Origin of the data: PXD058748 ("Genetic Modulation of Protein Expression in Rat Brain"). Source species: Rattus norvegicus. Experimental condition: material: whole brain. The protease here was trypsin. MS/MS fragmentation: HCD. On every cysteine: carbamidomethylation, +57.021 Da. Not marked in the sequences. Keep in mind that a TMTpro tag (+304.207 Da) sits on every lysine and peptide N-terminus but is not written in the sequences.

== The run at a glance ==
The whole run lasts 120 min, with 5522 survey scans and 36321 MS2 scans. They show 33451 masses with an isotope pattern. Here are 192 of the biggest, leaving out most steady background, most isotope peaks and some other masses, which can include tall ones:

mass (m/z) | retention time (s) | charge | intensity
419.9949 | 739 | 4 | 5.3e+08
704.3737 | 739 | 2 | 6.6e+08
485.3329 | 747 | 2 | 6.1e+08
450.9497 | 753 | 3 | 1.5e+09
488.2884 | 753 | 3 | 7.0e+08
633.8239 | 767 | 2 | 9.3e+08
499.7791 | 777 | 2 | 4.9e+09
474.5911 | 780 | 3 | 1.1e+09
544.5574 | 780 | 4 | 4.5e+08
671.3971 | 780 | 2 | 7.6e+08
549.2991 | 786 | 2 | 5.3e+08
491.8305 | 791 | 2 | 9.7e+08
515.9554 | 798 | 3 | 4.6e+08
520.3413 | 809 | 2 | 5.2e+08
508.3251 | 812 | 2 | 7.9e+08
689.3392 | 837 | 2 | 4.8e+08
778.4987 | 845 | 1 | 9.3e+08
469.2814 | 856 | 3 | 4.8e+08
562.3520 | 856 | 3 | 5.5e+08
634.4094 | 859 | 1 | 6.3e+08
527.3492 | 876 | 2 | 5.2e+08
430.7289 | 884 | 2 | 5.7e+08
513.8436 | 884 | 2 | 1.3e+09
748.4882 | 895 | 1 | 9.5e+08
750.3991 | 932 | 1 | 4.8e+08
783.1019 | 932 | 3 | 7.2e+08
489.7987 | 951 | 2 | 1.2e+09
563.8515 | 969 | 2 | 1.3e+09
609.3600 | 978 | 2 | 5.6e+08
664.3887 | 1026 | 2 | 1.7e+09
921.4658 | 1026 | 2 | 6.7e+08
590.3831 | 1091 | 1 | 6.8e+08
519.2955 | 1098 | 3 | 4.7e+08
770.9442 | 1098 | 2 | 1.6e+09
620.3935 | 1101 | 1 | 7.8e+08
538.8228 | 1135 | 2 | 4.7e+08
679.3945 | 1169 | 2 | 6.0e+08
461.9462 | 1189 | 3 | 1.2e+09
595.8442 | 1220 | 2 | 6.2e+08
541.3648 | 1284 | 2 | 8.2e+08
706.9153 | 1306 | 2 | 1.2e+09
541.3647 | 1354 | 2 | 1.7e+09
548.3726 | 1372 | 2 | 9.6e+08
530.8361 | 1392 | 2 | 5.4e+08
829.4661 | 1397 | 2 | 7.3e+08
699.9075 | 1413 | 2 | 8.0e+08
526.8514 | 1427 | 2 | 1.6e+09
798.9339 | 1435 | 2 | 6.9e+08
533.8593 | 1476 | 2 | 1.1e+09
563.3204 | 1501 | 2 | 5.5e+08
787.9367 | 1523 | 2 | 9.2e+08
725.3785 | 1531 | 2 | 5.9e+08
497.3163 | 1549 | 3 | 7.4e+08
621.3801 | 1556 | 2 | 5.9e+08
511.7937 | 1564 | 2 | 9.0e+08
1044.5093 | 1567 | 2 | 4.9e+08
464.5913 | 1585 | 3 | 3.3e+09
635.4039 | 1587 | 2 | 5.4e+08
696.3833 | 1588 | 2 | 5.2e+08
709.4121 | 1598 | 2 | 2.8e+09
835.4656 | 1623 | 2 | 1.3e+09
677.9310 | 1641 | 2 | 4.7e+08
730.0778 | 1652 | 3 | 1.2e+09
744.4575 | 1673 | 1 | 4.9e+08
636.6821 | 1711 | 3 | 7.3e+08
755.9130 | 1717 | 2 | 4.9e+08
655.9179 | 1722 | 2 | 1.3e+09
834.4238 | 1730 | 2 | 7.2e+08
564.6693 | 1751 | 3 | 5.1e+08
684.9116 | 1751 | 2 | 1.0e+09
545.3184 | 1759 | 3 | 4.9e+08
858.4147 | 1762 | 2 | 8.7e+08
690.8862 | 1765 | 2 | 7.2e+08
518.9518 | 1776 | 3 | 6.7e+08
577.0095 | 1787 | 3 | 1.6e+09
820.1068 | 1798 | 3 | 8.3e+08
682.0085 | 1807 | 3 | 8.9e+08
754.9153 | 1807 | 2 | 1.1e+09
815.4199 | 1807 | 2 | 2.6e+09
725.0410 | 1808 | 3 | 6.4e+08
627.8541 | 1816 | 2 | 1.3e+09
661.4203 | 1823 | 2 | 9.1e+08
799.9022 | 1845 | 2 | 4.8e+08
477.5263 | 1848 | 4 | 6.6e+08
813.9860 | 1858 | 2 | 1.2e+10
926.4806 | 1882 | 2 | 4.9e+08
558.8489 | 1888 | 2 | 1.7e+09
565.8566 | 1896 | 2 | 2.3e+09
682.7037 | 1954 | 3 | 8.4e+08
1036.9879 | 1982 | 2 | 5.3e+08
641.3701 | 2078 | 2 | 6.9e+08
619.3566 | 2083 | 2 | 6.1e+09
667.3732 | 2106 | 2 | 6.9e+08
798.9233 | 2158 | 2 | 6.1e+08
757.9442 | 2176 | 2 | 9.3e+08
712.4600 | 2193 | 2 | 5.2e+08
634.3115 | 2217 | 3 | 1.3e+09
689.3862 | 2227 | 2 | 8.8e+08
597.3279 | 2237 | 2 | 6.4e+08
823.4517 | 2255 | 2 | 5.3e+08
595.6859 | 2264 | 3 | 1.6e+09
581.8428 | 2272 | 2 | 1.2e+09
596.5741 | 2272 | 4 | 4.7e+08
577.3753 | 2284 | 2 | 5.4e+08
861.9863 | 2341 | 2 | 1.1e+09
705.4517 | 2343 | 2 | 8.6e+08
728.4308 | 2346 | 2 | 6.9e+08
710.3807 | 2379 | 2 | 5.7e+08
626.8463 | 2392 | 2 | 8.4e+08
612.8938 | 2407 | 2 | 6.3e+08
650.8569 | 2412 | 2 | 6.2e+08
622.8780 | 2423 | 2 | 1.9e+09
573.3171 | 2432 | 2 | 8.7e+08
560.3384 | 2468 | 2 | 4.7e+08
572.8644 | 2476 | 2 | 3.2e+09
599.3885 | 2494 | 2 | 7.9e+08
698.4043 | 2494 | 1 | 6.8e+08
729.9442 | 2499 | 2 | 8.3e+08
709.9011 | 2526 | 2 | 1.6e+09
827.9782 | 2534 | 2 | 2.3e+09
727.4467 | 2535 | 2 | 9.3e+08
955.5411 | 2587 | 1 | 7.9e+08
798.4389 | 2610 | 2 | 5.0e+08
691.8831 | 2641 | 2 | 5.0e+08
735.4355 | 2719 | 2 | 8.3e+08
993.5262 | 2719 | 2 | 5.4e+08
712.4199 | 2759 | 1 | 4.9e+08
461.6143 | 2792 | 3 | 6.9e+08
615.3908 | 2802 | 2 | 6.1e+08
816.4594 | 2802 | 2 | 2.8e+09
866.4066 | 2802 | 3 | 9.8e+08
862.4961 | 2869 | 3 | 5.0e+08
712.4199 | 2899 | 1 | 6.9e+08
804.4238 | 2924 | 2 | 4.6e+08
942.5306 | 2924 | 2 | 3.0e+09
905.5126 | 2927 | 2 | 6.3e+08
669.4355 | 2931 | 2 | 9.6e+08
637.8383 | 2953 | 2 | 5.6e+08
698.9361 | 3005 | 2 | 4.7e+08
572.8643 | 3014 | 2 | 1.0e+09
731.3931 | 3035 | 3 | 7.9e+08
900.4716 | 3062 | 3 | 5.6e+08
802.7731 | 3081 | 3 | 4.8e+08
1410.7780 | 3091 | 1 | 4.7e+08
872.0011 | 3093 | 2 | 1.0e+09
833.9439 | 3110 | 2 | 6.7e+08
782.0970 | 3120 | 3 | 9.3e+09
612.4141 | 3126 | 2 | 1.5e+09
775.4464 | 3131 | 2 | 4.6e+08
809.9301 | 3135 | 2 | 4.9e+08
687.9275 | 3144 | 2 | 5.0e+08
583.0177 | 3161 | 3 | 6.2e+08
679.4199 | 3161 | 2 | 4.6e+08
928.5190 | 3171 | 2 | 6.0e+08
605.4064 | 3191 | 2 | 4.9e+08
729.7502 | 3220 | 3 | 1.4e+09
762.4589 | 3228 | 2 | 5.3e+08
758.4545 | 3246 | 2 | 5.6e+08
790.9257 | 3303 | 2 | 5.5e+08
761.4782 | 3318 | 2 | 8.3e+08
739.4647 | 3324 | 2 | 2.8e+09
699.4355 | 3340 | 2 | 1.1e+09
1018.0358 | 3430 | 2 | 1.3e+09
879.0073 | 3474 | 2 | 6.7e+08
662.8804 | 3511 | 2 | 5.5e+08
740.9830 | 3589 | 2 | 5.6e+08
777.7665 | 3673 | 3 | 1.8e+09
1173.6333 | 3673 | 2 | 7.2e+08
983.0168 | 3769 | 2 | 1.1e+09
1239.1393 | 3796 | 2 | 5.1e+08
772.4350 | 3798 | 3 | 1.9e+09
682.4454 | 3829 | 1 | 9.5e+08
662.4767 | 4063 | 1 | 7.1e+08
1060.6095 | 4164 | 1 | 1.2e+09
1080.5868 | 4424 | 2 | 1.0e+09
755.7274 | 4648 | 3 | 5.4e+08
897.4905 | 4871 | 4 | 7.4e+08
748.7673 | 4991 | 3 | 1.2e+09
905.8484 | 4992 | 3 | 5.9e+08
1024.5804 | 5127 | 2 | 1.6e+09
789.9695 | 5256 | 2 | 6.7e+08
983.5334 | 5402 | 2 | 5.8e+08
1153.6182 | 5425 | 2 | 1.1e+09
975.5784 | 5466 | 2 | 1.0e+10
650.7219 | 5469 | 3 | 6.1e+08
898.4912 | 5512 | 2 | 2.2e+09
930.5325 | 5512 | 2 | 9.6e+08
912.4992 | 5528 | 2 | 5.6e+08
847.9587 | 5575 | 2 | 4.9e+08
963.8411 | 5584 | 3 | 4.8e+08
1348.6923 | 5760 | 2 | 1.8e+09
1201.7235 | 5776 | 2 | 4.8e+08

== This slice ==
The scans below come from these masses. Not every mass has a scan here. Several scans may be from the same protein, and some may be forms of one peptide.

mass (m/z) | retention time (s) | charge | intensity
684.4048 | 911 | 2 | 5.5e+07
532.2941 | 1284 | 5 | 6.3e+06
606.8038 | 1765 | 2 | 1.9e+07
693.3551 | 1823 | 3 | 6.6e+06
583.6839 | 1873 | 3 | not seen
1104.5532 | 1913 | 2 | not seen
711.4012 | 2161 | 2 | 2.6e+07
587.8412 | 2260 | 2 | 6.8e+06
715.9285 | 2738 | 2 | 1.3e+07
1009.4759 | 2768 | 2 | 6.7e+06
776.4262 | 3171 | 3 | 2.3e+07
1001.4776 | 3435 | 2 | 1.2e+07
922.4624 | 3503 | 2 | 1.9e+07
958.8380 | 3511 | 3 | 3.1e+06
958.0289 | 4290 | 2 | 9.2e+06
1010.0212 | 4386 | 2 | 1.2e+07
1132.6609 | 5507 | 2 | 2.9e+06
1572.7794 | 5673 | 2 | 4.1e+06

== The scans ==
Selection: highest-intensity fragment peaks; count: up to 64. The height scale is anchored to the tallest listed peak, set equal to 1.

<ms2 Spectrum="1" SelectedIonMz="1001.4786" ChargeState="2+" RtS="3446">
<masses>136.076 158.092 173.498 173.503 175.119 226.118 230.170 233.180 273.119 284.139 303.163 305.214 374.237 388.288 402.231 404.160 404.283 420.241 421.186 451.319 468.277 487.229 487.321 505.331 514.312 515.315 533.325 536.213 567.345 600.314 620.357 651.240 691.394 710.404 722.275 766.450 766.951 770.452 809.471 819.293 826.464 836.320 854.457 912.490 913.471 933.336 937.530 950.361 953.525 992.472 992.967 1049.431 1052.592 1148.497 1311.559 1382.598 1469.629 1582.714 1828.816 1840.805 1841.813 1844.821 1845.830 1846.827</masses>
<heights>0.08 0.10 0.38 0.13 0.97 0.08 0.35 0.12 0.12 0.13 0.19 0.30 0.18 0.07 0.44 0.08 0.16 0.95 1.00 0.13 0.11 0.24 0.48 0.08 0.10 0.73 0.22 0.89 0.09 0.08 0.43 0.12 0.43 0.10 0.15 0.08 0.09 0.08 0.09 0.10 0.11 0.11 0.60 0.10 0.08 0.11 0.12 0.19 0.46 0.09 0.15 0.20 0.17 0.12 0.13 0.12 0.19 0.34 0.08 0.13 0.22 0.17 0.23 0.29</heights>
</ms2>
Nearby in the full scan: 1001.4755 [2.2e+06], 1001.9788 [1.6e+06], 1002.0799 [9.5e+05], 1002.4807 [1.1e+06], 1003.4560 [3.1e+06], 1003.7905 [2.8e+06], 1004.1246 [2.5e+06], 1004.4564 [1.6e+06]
Proposed sequence: DLSAYVVNNADDMDR (secure)
What each peak is: 175.119 -> y1; 421.186 -> y3; 536.213 -> y4; 651.240 -> y5; 722.275 -> y6; 836.320 -> y7; 950.361 -> y8; 1049.431 -> y9; 1148.497 -> y10; 1311.559 -> y11; 1382.598 -> y12; 1469.629 -> y13; 1582.714 -> y14; 420.241 -> b1; 533.325 -> b2; 620.357 -> b3; 691.394 -> b4; 854.457 -> b5; 953.525 -> b6; 1052.592 -> b7; 158.092 -> y1-17; 273.119 -> y2-17; 404.160 -> y3-17; 819.293 -> y7-17; 933.336 -> y8-17; 515.315 -> b2-18; 505.331 -> a2; 826.464 -> a5; 992.472 -> prec-18^2; 992.967 -> prec-17^2; 136.076 -> imm(Y); 305.214 -> tag ion

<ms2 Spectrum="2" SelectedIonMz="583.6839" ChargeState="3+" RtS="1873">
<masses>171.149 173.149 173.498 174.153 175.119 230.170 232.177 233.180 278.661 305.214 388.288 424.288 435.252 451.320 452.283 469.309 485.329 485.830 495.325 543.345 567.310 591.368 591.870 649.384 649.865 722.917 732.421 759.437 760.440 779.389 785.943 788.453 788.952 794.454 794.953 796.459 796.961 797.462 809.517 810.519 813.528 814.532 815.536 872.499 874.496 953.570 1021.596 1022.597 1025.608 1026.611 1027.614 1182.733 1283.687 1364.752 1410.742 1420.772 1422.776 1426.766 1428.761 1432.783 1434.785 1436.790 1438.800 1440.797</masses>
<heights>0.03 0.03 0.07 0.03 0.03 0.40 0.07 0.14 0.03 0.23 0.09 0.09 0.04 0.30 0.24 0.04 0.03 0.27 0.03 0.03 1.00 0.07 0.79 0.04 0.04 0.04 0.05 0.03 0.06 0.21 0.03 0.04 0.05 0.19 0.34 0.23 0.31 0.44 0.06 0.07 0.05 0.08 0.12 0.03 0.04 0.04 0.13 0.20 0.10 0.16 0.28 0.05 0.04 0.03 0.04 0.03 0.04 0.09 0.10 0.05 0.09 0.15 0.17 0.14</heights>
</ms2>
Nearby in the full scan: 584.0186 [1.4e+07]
Proposed sequence: FDPDSKK (secure)
What each peak is: 451.320 -> y1; 485.830 -> y3^2; 543.345 -> y4^2; 1182.733 -> y5; 591.870 -> y5^2; 649.384 -> y6^2; 452.283 -> b1; 567.310 -> b2; 779.389 -> b4; 649.865 -> b6^2; 424.288 -> a1; 732.421 -> internal PDSK; 305.214 -> tag ion

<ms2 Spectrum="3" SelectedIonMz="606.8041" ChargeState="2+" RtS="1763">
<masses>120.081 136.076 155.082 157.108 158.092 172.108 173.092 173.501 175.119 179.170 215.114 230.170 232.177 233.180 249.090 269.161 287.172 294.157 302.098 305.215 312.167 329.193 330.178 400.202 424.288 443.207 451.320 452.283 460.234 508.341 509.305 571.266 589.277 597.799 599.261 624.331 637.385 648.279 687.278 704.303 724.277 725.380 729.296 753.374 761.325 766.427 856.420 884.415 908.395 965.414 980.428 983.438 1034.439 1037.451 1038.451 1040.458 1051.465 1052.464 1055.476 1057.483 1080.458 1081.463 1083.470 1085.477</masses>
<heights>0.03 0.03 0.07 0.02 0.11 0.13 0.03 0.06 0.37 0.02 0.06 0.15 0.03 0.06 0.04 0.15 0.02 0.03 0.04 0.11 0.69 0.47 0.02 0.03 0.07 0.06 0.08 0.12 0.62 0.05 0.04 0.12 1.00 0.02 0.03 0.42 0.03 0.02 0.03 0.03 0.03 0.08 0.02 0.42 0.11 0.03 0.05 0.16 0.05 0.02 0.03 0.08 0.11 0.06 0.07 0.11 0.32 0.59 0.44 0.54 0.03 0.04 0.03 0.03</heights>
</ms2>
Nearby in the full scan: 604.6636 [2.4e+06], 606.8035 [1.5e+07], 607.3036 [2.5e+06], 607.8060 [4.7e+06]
Proposed sequence: FGDEMPGR (secure)
What each peak is: 175.119 -> y1; 329.193 -> y3; 460.234 -> y4; 589.277 -> y5; 704.303 -> y6; 761.325 -> y7; 452.283 -> b1; 509.305 -> b2; 624.331 -> b3; 753.374 -> b4; 884.415 -> b5; 157.108 -> y1-18; 158.092 -> y1-17; 215.114 -> y2-17; 312.167 -> y3-17; 443.207 -> y4-17; 571.266 -> y5-18; 687.278 -> y6-17; 424.288 -> a1; 725.380 -> a4; 856.420 -> a5; 597.799 -> prec-18^2; 155.082 -> internal PG; 302.098 -> internal GDE; 120.081 -> imm(F); 305.215 -> tag ion

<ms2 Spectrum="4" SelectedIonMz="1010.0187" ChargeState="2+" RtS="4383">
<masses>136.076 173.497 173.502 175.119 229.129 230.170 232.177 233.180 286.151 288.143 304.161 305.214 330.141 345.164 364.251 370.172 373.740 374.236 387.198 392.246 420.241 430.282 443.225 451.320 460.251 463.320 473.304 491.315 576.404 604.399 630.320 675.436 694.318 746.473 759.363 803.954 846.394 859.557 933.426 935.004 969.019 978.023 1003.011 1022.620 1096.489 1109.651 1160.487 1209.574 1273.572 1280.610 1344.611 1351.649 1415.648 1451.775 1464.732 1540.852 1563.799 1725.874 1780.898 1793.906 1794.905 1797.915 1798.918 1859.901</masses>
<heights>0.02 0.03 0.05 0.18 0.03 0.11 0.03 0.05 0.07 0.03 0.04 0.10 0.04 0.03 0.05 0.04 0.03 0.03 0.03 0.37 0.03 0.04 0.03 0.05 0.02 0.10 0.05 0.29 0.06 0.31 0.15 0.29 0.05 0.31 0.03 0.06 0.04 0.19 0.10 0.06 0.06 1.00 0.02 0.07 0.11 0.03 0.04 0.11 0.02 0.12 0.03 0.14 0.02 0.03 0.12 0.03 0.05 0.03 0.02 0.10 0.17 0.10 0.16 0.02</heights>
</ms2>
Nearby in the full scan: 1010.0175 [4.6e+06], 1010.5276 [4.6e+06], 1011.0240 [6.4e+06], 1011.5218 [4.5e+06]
Proposed sequence: SVLAALYSSEGSVM[+15.9949]ER (secure)
What each peak is: 175.119 -> y1; 304.161 -> y2; 694.318 -> y6; 1160.487 -> y10; 1273.572 -> y11; 1344.611 -> y12; 1415.648 -> y13; 392.246 -> b1; 491.315 -> b2; 604.399 -> b3; 675.436 -> b4; 746.473 -> b5; 859.557 -> b6; 1022.620 -> b7; 1109.651 -> b8; 286.151 -> y2-18; 387.198 -> y3-64; 630.320 -> y6-64; 759.363 -> y7-64; 846.394 -> y8-64; 933.426 -> y9-64; 1096.489 -> y10-64; 1209.574 -> y11-64; 1280.610 -> y12-64; 1351.649 -> y13-64; 1464.732 -> y14-64; 1563.799 -> y15-64; 473.304 -> b2-18; 1451.775 -> b12-18; 364.251 -> a1; 463.320 -> a2; 576.404 -> a3; 978.023 -> prec-64^2; 136.076 -> imm(Y); 305.214 -> tag ion

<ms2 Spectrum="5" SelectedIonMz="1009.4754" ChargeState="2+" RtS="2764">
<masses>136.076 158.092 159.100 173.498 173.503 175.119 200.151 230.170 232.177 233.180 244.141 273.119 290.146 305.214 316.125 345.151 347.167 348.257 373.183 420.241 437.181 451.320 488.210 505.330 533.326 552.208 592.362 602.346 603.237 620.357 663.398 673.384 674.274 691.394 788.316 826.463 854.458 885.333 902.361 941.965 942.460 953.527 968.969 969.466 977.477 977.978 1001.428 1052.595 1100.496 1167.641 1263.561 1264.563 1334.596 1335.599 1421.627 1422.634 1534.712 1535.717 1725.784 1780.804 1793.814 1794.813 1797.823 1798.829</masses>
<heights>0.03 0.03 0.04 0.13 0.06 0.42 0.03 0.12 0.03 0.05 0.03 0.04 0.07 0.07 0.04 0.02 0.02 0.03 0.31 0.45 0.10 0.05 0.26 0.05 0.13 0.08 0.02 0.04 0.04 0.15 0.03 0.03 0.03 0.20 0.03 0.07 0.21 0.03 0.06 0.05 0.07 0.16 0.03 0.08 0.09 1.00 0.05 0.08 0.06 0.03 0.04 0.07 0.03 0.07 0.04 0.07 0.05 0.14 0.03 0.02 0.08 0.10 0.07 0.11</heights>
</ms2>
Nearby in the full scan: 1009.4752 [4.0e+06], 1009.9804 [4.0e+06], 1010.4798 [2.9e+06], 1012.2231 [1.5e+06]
Compared with scan 1, this peptide measures about 15.99 Da heavier. The peaks in common include that scan's b1, b2, b3, b4, b5, b6, b7 and y1. Shifted by that mass: scan 1's y3 to 437.181, y4 to 552.208.
Proposed sequence: DLSAYVVNNADDM[+15.9949]DR (secure)
What each peak is: 175.119 -> y1; 290.146 -> y2; 437.181 -> y3; 552.208 -> y4; 420.241 -> b1; 533.326 -> b2; 620.357 -> b3; 691.394 -> b4; 854.458 -> b5; 953.527 -> b6; 1052.595 -> b7; 158.092 -> y1-17; 273.119 -> y2-17; 373.183 -> y3-64; 488.210 -> y4-64; 603.237 -> y5-64; 674.274 -> y6-64; 788.316 -> y7-64; 902.361 -> y8-64; 1001.428 -> y9-64; 1100.496 -> y10-64; 1263.561 -> y11-64; 1334.596 -> y12-64; 1421.627 -> y13-64; 1534.712 -> y14-64; 602.346 -> b3-18; 673.384 -> b4-18; 505.330 -> a2; 592.362 -> a3; 663.398 -> a4; 826.463 -> a5; 977.477 -> prec-64^2; 136.076 -> imm(Y); 305.214 -> tag ion

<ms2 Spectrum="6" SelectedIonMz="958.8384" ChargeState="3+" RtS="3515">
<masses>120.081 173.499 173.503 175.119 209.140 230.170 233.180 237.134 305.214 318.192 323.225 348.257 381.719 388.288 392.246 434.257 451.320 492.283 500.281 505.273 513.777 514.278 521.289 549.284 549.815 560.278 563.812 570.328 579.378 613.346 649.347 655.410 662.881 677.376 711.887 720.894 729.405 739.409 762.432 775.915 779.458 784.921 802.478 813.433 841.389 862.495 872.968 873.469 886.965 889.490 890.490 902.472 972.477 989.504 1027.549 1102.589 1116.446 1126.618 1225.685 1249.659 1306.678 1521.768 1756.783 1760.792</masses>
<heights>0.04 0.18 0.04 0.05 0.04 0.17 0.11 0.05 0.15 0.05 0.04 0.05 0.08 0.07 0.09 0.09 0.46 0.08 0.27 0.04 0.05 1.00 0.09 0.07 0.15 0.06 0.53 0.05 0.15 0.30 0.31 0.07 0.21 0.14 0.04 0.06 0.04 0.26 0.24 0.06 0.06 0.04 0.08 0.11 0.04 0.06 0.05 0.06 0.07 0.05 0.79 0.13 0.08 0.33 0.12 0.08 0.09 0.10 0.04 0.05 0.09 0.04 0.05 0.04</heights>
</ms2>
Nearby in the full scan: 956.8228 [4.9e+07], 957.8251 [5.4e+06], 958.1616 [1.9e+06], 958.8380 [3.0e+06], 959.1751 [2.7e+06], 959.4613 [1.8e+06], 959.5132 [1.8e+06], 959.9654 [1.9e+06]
Proposed sequence: SEQLQHVVQSQGFISYCQK (secure)
What each peak is: 451.320 -> y1; 579.378 -> y2; 739.409 -> y3; 902.472 -> y4; 989.504 -> y5; 1102.589 -> y6; 1249.659 -> y7; 1306.678 -> y8; 1521.768 -> y10; 392.246 -> b1; 521.289 -> b2; 649.347 -> b3; 762.432 -> b4; 890.490 -> b5; 1027.549 -> b6; 514.278 -> b6^2; 1126.618 -> b7; 563.812 -> b7^2; 1225.685 -> b8; 613.346 -> b8^2; 677.376 -> b9^2; 720.894 -> b10^2; 784.921 -> b11^2; 813.433 -> b12^2; 886.965 -> b13^2; 972.477 -> y5-17; 873.469 -> b5-17; 505.273 -> b6-18^2; 711.887 -> b10-18^2; 775.915 -> b11-18^2; 862.495 -> a5; 209.140 -> internal HV-28; 237.134 -> internal HV; 120.081 -> imm(F); 305.214 -> tag ion

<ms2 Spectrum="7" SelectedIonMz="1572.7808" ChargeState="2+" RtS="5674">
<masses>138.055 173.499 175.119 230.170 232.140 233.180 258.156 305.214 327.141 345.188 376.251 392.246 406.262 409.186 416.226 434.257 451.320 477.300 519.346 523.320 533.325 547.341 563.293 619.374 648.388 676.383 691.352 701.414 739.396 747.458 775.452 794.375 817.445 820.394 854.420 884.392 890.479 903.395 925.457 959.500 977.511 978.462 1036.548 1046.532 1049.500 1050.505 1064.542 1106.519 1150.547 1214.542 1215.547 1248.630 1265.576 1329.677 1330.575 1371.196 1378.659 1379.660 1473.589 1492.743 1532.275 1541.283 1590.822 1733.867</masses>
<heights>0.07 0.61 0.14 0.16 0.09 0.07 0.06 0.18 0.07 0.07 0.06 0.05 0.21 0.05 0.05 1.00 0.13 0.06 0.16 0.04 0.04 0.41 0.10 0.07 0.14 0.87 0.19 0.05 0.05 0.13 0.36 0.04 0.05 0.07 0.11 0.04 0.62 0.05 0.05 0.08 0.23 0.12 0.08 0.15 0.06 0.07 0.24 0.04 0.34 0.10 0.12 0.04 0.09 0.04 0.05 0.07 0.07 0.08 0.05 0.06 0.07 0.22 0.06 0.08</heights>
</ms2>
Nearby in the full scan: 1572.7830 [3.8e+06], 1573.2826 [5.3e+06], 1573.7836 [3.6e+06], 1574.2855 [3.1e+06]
Proposed sequence: EIEVDSSPSVLEILDTAGTEQFASM[+15.9949]R (probable)
What each peak is: 175.119 -> y1; 409.186 -> y3; 884.392 -> y7; 1214.542 -> y11; 434.257 -> b1; 547.341 -> b2; 676.383 -> b3; 775.452 -> b4; 890.479 -> b5; 977.511 -> b6; 1064.542 -> b7; 1248.630 -> b9; 258.156 -> y2-64; 345.188 -> y3-64; 416.226 -> y4-64; 563.293 -> y5-64; 691.352 -> y6-64; 820.394 -> y7-64; 978.462 -> y9-64; 1049.500 -> y10-64; 1150.547 -> y11-64; 1265.576 -> y12-64; 1378.659 -> y13-64; 1733.867 -> y16-64; 959.500 -> b6-18; 1046.532 -> b7-18; 1329.677 -> b10-18; 406.262 -> a1; 519.346 -> a2; 648.388 -> a3; 747.458 -> a4; 1036.548 -> a7; 305.214 -> tag ion; 1050.505 -> y10-64 13C; 1215.547 -> y11 13C; 1379.660 -> y13-64 13C

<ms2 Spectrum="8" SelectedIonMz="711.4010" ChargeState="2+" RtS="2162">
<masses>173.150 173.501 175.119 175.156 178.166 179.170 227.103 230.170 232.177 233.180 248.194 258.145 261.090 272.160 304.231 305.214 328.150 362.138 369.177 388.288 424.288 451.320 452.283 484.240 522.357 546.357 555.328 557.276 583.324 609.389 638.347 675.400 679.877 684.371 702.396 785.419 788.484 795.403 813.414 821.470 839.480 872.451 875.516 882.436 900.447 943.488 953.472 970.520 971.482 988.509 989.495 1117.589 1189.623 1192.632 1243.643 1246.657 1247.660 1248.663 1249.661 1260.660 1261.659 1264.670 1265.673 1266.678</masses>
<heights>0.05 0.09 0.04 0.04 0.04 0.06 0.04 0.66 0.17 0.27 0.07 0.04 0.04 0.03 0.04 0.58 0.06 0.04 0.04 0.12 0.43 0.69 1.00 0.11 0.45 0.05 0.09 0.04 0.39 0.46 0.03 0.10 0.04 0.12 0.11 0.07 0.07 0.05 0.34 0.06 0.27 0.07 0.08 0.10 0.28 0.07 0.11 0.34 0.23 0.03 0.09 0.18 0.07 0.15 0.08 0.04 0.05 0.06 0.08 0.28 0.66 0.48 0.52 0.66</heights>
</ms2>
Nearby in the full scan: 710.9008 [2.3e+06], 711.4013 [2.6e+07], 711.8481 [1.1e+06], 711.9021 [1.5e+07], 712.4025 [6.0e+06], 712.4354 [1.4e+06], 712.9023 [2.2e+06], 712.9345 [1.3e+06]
Proposed sequence: FMETSAK (probable)
What each peak is: 451.320 -> y1; 522.357 -> y2; 609.389 -> y3; 839.480 -> y5; 970.520 -> y6; 452.283 -> b1; 583.324 -> b2; 813.414 -> b4; 900.447 -> b5; 971.482 -> b6; 821.470 -> y5-18; 795.403 -> b4-18; 882.436 -> b5-18; 953.472 -> b6-18; 424.288 -> a1; 555.328 -> a2; 684.371 -> a3; 785.419 -> a4; 872.451 -> a5; 943.488 -> a6; 702.396 -> prec-18^2; 261.090 -> internal ME; 362.138 -> internal MET; 305.214 -> tag ion

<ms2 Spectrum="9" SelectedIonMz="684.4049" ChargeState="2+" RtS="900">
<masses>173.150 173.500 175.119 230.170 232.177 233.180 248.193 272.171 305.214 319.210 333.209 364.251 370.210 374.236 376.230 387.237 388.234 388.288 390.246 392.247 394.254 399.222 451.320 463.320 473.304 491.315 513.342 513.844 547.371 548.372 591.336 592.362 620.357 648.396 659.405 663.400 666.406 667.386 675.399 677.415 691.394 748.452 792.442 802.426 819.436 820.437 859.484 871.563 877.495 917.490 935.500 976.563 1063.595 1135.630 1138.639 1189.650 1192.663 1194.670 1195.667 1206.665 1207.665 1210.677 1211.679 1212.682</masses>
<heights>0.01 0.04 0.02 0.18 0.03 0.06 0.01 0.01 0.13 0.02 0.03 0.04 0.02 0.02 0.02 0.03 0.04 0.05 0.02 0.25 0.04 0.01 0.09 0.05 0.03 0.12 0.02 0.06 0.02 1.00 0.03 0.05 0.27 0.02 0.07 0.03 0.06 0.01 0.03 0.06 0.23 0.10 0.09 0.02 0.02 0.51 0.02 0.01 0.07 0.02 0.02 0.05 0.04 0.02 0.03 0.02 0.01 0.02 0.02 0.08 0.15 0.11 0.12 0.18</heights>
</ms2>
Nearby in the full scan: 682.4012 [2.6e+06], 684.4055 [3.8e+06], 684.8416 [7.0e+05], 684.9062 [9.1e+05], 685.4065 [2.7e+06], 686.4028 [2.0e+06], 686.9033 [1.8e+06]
Proposed sequence: SVEAEPK (secure)
What each peak is: 451.320 -> y1; 548.372 -> y2; 677.415 -> y3; 748.452 -> y4; 877.495 -> y5; 976.563 -> y6; 392.247 -> b1; 491.315 -> b2; 620.357 -> b3; 691.394 -> b4; 820.437 -> b5; 917.490 -> b6; 659.405 -> y3-18; 859.484 -> y5-18; 473.304 -> b2-18; 802.426 -> b5-18; 364.251 -> a1; 463.320 -> a2; 592.362 -> a3; 663.400 -> a4; 792.442 -> a5; 675.399 -> prec-18^2; 305.214 -> tag ion

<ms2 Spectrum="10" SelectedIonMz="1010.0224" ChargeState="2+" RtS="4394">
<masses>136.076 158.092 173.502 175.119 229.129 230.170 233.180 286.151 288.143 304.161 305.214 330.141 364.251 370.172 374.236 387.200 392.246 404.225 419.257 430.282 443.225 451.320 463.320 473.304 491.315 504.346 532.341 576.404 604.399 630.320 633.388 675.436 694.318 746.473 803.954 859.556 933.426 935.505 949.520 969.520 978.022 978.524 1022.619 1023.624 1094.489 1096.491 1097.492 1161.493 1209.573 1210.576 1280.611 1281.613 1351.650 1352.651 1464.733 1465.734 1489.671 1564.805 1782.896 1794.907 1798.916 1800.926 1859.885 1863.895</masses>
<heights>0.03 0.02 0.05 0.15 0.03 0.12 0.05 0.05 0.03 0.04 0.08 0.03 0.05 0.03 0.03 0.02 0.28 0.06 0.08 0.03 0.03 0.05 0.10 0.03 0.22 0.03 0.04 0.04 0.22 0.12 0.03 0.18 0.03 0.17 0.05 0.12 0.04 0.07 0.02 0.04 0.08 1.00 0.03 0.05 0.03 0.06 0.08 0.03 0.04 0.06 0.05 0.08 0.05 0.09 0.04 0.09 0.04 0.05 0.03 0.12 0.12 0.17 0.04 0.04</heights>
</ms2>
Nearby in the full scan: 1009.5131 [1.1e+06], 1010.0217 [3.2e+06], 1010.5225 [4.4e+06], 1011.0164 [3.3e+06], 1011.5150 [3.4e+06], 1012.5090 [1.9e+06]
The same precursor as scan 4 and at about the same time. Shared peaks include that scan's b3, b4, b5, b6, b7, y1, y2 and y6.
Proposed sequence: SVLAALYSSEGSVM[+15.9949]ER (secure)
What each peak is: 175.119 -> y1; 304.161 -> y2; 694.318 -> y6; 392.246 -> b1; 491.315 -> b2; 604.399 -> b3; 675.436 -> b4; 746.473 -> b5; 859.556 -> b6; 1022.619 -> b7; 158.092 -> y1-17; 286.151 -> y2-18; 387.200 -> y3-64; 630.320 -> y6-64; 933.426 -> y9-64; 1096.491 -> y10-64; 1209.573 -> y11-64; 1280.611 -> y12-64; 1351.650 -> y13-64; 1464.733 -> y14-64; 473.304 -> b2-18; 364.251 -> a1; 463.320 -> a2; 576.404 -> a3; 978.022 -> prec-64^2; 136.076 -> imm(Y); 305.214 -> tag ion

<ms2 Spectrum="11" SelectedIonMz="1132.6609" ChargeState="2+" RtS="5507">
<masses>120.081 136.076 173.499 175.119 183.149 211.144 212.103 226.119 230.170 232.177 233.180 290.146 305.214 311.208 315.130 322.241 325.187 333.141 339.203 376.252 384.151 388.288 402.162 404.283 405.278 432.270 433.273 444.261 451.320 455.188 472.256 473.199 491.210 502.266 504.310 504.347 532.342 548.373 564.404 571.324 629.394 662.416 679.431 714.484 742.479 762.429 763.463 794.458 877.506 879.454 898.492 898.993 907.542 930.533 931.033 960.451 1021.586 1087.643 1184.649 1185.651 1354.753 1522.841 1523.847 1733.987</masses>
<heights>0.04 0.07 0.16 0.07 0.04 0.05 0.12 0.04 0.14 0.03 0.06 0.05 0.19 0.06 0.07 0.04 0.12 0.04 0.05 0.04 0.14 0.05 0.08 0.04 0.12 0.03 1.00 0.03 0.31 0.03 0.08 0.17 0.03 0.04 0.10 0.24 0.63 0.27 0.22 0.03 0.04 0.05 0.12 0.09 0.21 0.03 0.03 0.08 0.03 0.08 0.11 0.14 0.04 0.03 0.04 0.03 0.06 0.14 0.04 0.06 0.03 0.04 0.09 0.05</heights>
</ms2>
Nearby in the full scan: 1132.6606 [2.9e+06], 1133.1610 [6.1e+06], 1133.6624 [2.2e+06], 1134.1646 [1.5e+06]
Proposed sequence: QVPLPAGIYNLDDLK (secure)
What each peak is: 451.320 -> y1; 564.404 -> y2; 679.431 -> y3; 794.458 -> y4; 907.542 -> y5; 1021.586 -> y6; 1184.649 -> y7; 1354.753 -> y9; 1522.841 -> y11; 433.273 -> b1; 532.342 -> b2; 629.394 -> b3; 742.479 -> b4; 405.278 -> a1; 504.347 -> a2; 714.484 -> a4; 183.149 -> internal PL-28; 211.144 -> internal PL; 226.119 -> internal PAG; 339.203 -> internal LPAG; 502.266 -> internal PAGIY; 136.076 -> imm(Y); 305.214 -> tag ion

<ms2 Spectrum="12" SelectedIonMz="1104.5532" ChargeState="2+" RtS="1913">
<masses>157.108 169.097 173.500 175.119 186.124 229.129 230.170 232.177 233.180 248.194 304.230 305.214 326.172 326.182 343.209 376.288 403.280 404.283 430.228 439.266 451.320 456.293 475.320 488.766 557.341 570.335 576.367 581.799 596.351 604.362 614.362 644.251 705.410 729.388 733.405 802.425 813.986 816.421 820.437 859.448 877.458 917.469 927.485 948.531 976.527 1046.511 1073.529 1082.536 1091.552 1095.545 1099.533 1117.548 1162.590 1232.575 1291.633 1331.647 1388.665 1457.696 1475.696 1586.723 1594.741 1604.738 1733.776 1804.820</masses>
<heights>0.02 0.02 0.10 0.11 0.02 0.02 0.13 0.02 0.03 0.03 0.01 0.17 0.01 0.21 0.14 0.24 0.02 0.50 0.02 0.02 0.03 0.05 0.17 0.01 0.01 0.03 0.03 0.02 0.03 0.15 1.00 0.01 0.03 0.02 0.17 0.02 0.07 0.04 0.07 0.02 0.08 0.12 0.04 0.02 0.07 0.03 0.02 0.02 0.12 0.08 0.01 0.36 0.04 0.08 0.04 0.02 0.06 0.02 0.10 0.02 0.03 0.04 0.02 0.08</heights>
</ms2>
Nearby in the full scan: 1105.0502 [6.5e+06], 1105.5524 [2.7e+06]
Proposed sequence: VAEESGVDAETSDGTLPAR (secure)
What each peak is: 175.119 -> y1; 343.209 -> y3; 456.293 -> y4; 557.341 -> y5; 614.362 -> y6; 729.388 -> y7; 816.421 -> y8; 917.469 -> y9; 1046.511 -> y10; 1117.548 -> y11; 1232.575 -> y12; 1331.647 -> y13; 1388.665 -> y14; 1475.696 -> y15; 1604.738 -> y16; 1733.776 -> y17; 1804.820 -> y18; 404.283 -> b1; 475.320 -> b2; 604.362 -> b3; 733.405 -> b4; 820.437 -> b5; 877.458 -> b6; 976.527 -> b7; 1091.552 -> b8; 1162.590 -> b9; 1291.633 -> b10; 1594.741 -> b13; 157.108 -> y1-18; 229.129 -> y2-17; 326.182 -> y3-17; 439.266 -> y4-17; 596.351 -> y6-18; 1099.533 -> y11-18; 1457.696 -> y15-18; 1586.723 -> y16-18; 802.425 -> b5-18; 859.448 -> b6-18; 376.288 -> a1; 576.367 -> a3; 705.410 -> a4; 948.531 -> a7; 1095.545 -> prec-18^2; 169.097 -> internal PA; 305.214 -> tag ion

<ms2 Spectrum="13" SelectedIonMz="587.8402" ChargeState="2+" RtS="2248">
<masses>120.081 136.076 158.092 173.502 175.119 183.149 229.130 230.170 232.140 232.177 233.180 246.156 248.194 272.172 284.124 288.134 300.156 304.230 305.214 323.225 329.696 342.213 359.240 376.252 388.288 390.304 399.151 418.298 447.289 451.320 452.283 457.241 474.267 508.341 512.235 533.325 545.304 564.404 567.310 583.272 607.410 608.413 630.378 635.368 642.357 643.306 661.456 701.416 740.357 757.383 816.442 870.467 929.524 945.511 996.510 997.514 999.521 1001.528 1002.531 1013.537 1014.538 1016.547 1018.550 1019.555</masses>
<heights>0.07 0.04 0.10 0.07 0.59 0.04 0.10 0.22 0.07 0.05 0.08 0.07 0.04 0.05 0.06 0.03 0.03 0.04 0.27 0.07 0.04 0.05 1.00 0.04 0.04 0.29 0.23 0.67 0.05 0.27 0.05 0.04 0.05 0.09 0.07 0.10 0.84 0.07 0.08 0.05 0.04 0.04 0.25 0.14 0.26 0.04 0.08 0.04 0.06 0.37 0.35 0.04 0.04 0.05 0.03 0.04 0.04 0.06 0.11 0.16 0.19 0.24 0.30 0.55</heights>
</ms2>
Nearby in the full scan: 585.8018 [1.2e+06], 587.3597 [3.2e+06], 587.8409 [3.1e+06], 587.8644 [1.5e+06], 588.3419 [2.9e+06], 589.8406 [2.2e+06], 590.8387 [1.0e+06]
Proposed sequence: LPDADLAR (secure)
What each peak is: 175.119 -> y1; 246.156 -> y2; 359.240 -> y3; 474.267 -> y4; 545.304 -> y5; 757.383 -> y7; 418.298 -> b1; 630.378 -> b3; 701.416 -> b4; 816.442 -> b5; 929.524 -> b6; 158.092 -> y1-17; 229.130 -> y2-17; 342.213 -> y3-17; 457.241 -> y4-17; 643.306 -> y6-17; 740.357 -> y7-17; 390.304 -> a1; 284.124 -> internal PDA; 300.156 -> internal ADL; 399.151 -> internal PDAD; 512.235 -> internal PDADL; 583.272 -> internal PDADLA; 305.214 -> tag ion

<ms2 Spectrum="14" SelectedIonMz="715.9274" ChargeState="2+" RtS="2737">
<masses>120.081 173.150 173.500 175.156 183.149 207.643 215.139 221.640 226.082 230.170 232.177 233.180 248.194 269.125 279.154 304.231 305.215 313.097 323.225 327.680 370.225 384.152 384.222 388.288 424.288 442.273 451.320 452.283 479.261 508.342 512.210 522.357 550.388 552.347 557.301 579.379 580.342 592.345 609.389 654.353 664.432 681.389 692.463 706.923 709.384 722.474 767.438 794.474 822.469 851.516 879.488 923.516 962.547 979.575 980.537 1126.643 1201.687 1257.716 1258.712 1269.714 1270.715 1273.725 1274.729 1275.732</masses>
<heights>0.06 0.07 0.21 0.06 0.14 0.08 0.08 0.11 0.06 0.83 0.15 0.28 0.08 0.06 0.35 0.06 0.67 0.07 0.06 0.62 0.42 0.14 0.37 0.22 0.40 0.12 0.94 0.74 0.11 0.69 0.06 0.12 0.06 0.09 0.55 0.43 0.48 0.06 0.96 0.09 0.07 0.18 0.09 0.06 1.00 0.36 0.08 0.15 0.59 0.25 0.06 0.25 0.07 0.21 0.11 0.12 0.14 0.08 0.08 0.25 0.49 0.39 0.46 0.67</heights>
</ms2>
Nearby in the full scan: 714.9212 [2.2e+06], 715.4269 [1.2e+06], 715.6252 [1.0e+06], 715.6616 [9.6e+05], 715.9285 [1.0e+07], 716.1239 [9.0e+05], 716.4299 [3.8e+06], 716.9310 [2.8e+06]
Proposed sequence: FQEITGK (secure)
What each peak is: 451.320 -> y1; 508.342 -> y2; 609.389 -> y3; 722.474 -> y4; 851.516 -> y5; 979.575 -> y6; 452.283 -> b1; 580.342 -> b2; 709.384 -> b3; 822.469 -> b4; 923.516 -> b5; 980.537 -> b6; 962.547 -> y6-17; 424.288 -> a1; 552.347 -> a2; 681.389 -> a3; 794.474 -> a4; 706.923 -> prec-18^2; 215.139 -> internal IT; 120.081 -> imm(F); 305.215 -> tag ion

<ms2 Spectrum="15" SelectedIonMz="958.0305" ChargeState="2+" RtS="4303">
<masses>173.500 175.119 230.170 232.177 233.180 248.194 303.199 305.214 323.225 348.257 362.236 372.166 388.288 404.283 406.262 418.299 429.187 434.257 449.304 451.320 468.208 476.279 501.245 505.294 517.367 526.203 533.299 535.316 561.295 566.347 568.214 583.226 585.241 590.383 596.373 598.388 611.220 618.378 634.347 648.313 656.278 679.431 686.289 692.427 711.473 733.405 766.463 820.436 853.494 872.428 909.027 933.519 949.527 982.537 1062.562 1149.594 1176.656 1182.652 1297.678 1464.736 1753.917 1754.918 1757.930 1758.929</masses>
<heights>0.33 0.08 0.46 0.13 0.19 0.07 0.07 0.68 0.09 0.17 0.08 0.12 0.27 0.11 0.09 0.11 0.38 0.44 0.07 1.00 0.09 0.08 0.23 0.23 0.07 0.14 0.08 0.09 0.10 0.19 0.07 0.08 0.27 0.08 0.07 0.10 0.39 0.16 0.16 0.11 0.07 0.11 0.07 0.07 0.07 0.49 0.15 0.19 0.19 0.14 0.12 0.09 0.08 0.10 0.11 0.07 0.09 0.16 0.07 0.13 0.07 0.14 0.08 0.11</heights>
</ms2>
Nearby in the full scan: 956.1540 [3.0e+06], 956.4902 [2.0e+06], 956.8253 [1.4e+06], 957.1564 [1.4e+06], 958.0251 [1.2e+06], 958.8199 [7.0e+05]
Proposed sequence: EALDSLESSLDK (secure)
What each peak is: 451.320 -> y1; 566.347 -> y2; 679.431 -> y3; 766.463 -> y4; 853.494 -> y5; 982.537 -> y6; 1182.652 -> y8; 1297.678 -> y9; 434.257 -> b1; 505.294 -> b2; 618.378 -> b3; 733.405 -> b4; 820.436 -> b5; 933.519 -> b6; 1062.562 -> b7; 1149.594 -> b8; 1464.736 -> b11; 406.262 -> a1; 590.383 -> a3; 305.214 -> tag ion

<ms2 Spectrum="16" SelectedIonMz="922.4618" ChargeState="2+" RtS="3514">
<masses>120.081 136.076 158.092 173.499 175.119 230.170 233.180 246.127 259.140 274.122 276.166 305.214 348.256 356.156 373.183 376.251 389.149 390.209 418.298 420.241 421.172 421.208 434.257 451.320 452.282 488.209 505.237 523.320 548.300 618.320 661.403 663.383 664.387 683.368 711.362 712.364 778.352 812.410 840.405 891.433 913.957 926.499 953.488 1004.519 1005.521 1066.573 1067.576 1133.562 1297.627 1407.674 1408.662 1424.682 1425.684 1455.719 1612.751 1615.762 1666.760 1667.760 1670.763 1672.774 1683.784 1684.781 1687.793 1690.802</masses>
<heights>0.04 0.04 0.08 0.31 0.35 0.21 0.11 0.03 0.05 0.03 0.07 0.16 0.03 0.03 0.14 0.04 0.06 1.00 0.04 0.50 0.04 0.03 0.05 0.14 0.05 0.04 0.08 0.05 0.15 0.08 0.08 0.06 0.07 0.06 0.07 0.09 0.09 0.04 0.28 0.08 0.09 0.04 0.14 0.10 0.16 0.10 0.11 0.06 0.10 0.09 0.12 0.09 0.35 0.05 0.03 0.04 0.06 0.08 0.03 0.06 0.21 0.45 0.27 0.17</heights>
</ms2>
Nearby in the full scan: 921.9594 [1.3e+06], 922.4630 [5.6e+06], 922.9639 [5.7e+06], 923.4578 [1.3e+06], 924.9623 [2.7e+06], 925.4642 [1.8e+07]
Proposed sequence: DQYELLCLDNTR (secure)
What each peak is: 175.119 -> y1; 276.166 -> y2; 390.209 -> y3; 505.237 -> y4; 618.320 -> y5; 778.352 -> y6; 891.433 -> y7; 1004.519 -> y8; 1133.562 -> y9; 1424.682 -> y11; 420.241 -> b1; 548.300 -> b2; 711.362 -> b3; 840.405 -> b4; 953.488 -> b5; 1066.573 -> b6; 158.092 -> y1-17; 259.140 -> y2-17; 373.183 -> y3-17; 488.209 -> y4-17; 683.368 -> a3; 812.410 -> a4; 913.957 -> prec-17^2; 246.127 -> internal LC-28; 274.122 -> internal LC; 389.149 -> internal CLD; 421.172 -> internal QYE; 136.076 -> imm(Y); 305.214 -> tag ion; 1067.576 -> b6 13C

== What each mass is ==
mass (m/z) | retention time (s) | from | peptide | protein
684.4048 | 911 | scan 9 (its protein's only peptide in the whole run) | SVEAEPK | Osbpl1a (rests on one peptide)
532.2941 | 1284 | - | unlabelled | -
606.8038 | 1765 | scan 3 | FGDEMPGR | Cacna1a
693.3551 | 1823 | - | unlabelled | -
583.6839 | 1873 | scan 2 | FDPDSKK | Lnpk
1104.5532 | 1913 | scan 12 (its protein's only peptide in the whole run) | VAEESGVDAETSDGTLPAR | Abca1 (rests on one peptide)
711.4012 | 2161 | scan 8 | FMETSAK | Rap2c (or a close relative)
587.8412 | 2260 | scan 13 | LPDADLAR | Ncoa7
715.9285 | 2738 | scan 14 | FQEITGK | Hbs1l
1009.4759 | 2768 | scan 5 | DLSAYVVNNADDM[+15.9949]DR | Kif3a
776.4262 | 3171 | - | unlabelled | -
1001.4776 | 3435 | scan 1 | DLSAYVVNNADDMDR | Kif3a
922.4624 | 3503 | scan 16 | DQYELLCLDNTR | Tf
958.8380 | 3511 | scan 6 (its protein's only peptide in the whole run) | SEQLQHVVQSQGFISYCQK | Sec31a (rests on one peptide)
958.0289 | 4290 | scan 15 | EALDSLESSLDK | Ncoa7
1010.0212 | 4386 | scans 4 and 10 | SVLAALYSSEGSVM[+15.9949]ER | Pde2a
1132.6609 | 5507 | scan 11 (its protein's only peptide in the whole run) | QVPLPAGIYNLDDLK | Ercc2 (rests on one peptide)
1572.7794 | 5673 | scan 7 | EIEVDSSPSVLEILDTAGTEQFASM[+15.9949]R | Rap2c

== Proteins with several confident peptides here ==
- Scans 7 and 8: 2 peptides of Ras-related protein Rap-2 (Rap2c, A6JMT3). These scans cover residues 43-68 and 142-148 of its 183 residues. 1 of the peptides could also come from a close relative.
- Scans 13 and 15: 2 peptides of Nuclear receptor coactivator 7 (Ncoa7, F1LWN1). These scans cover residues 191-198 and 606-617 of its 968 residues.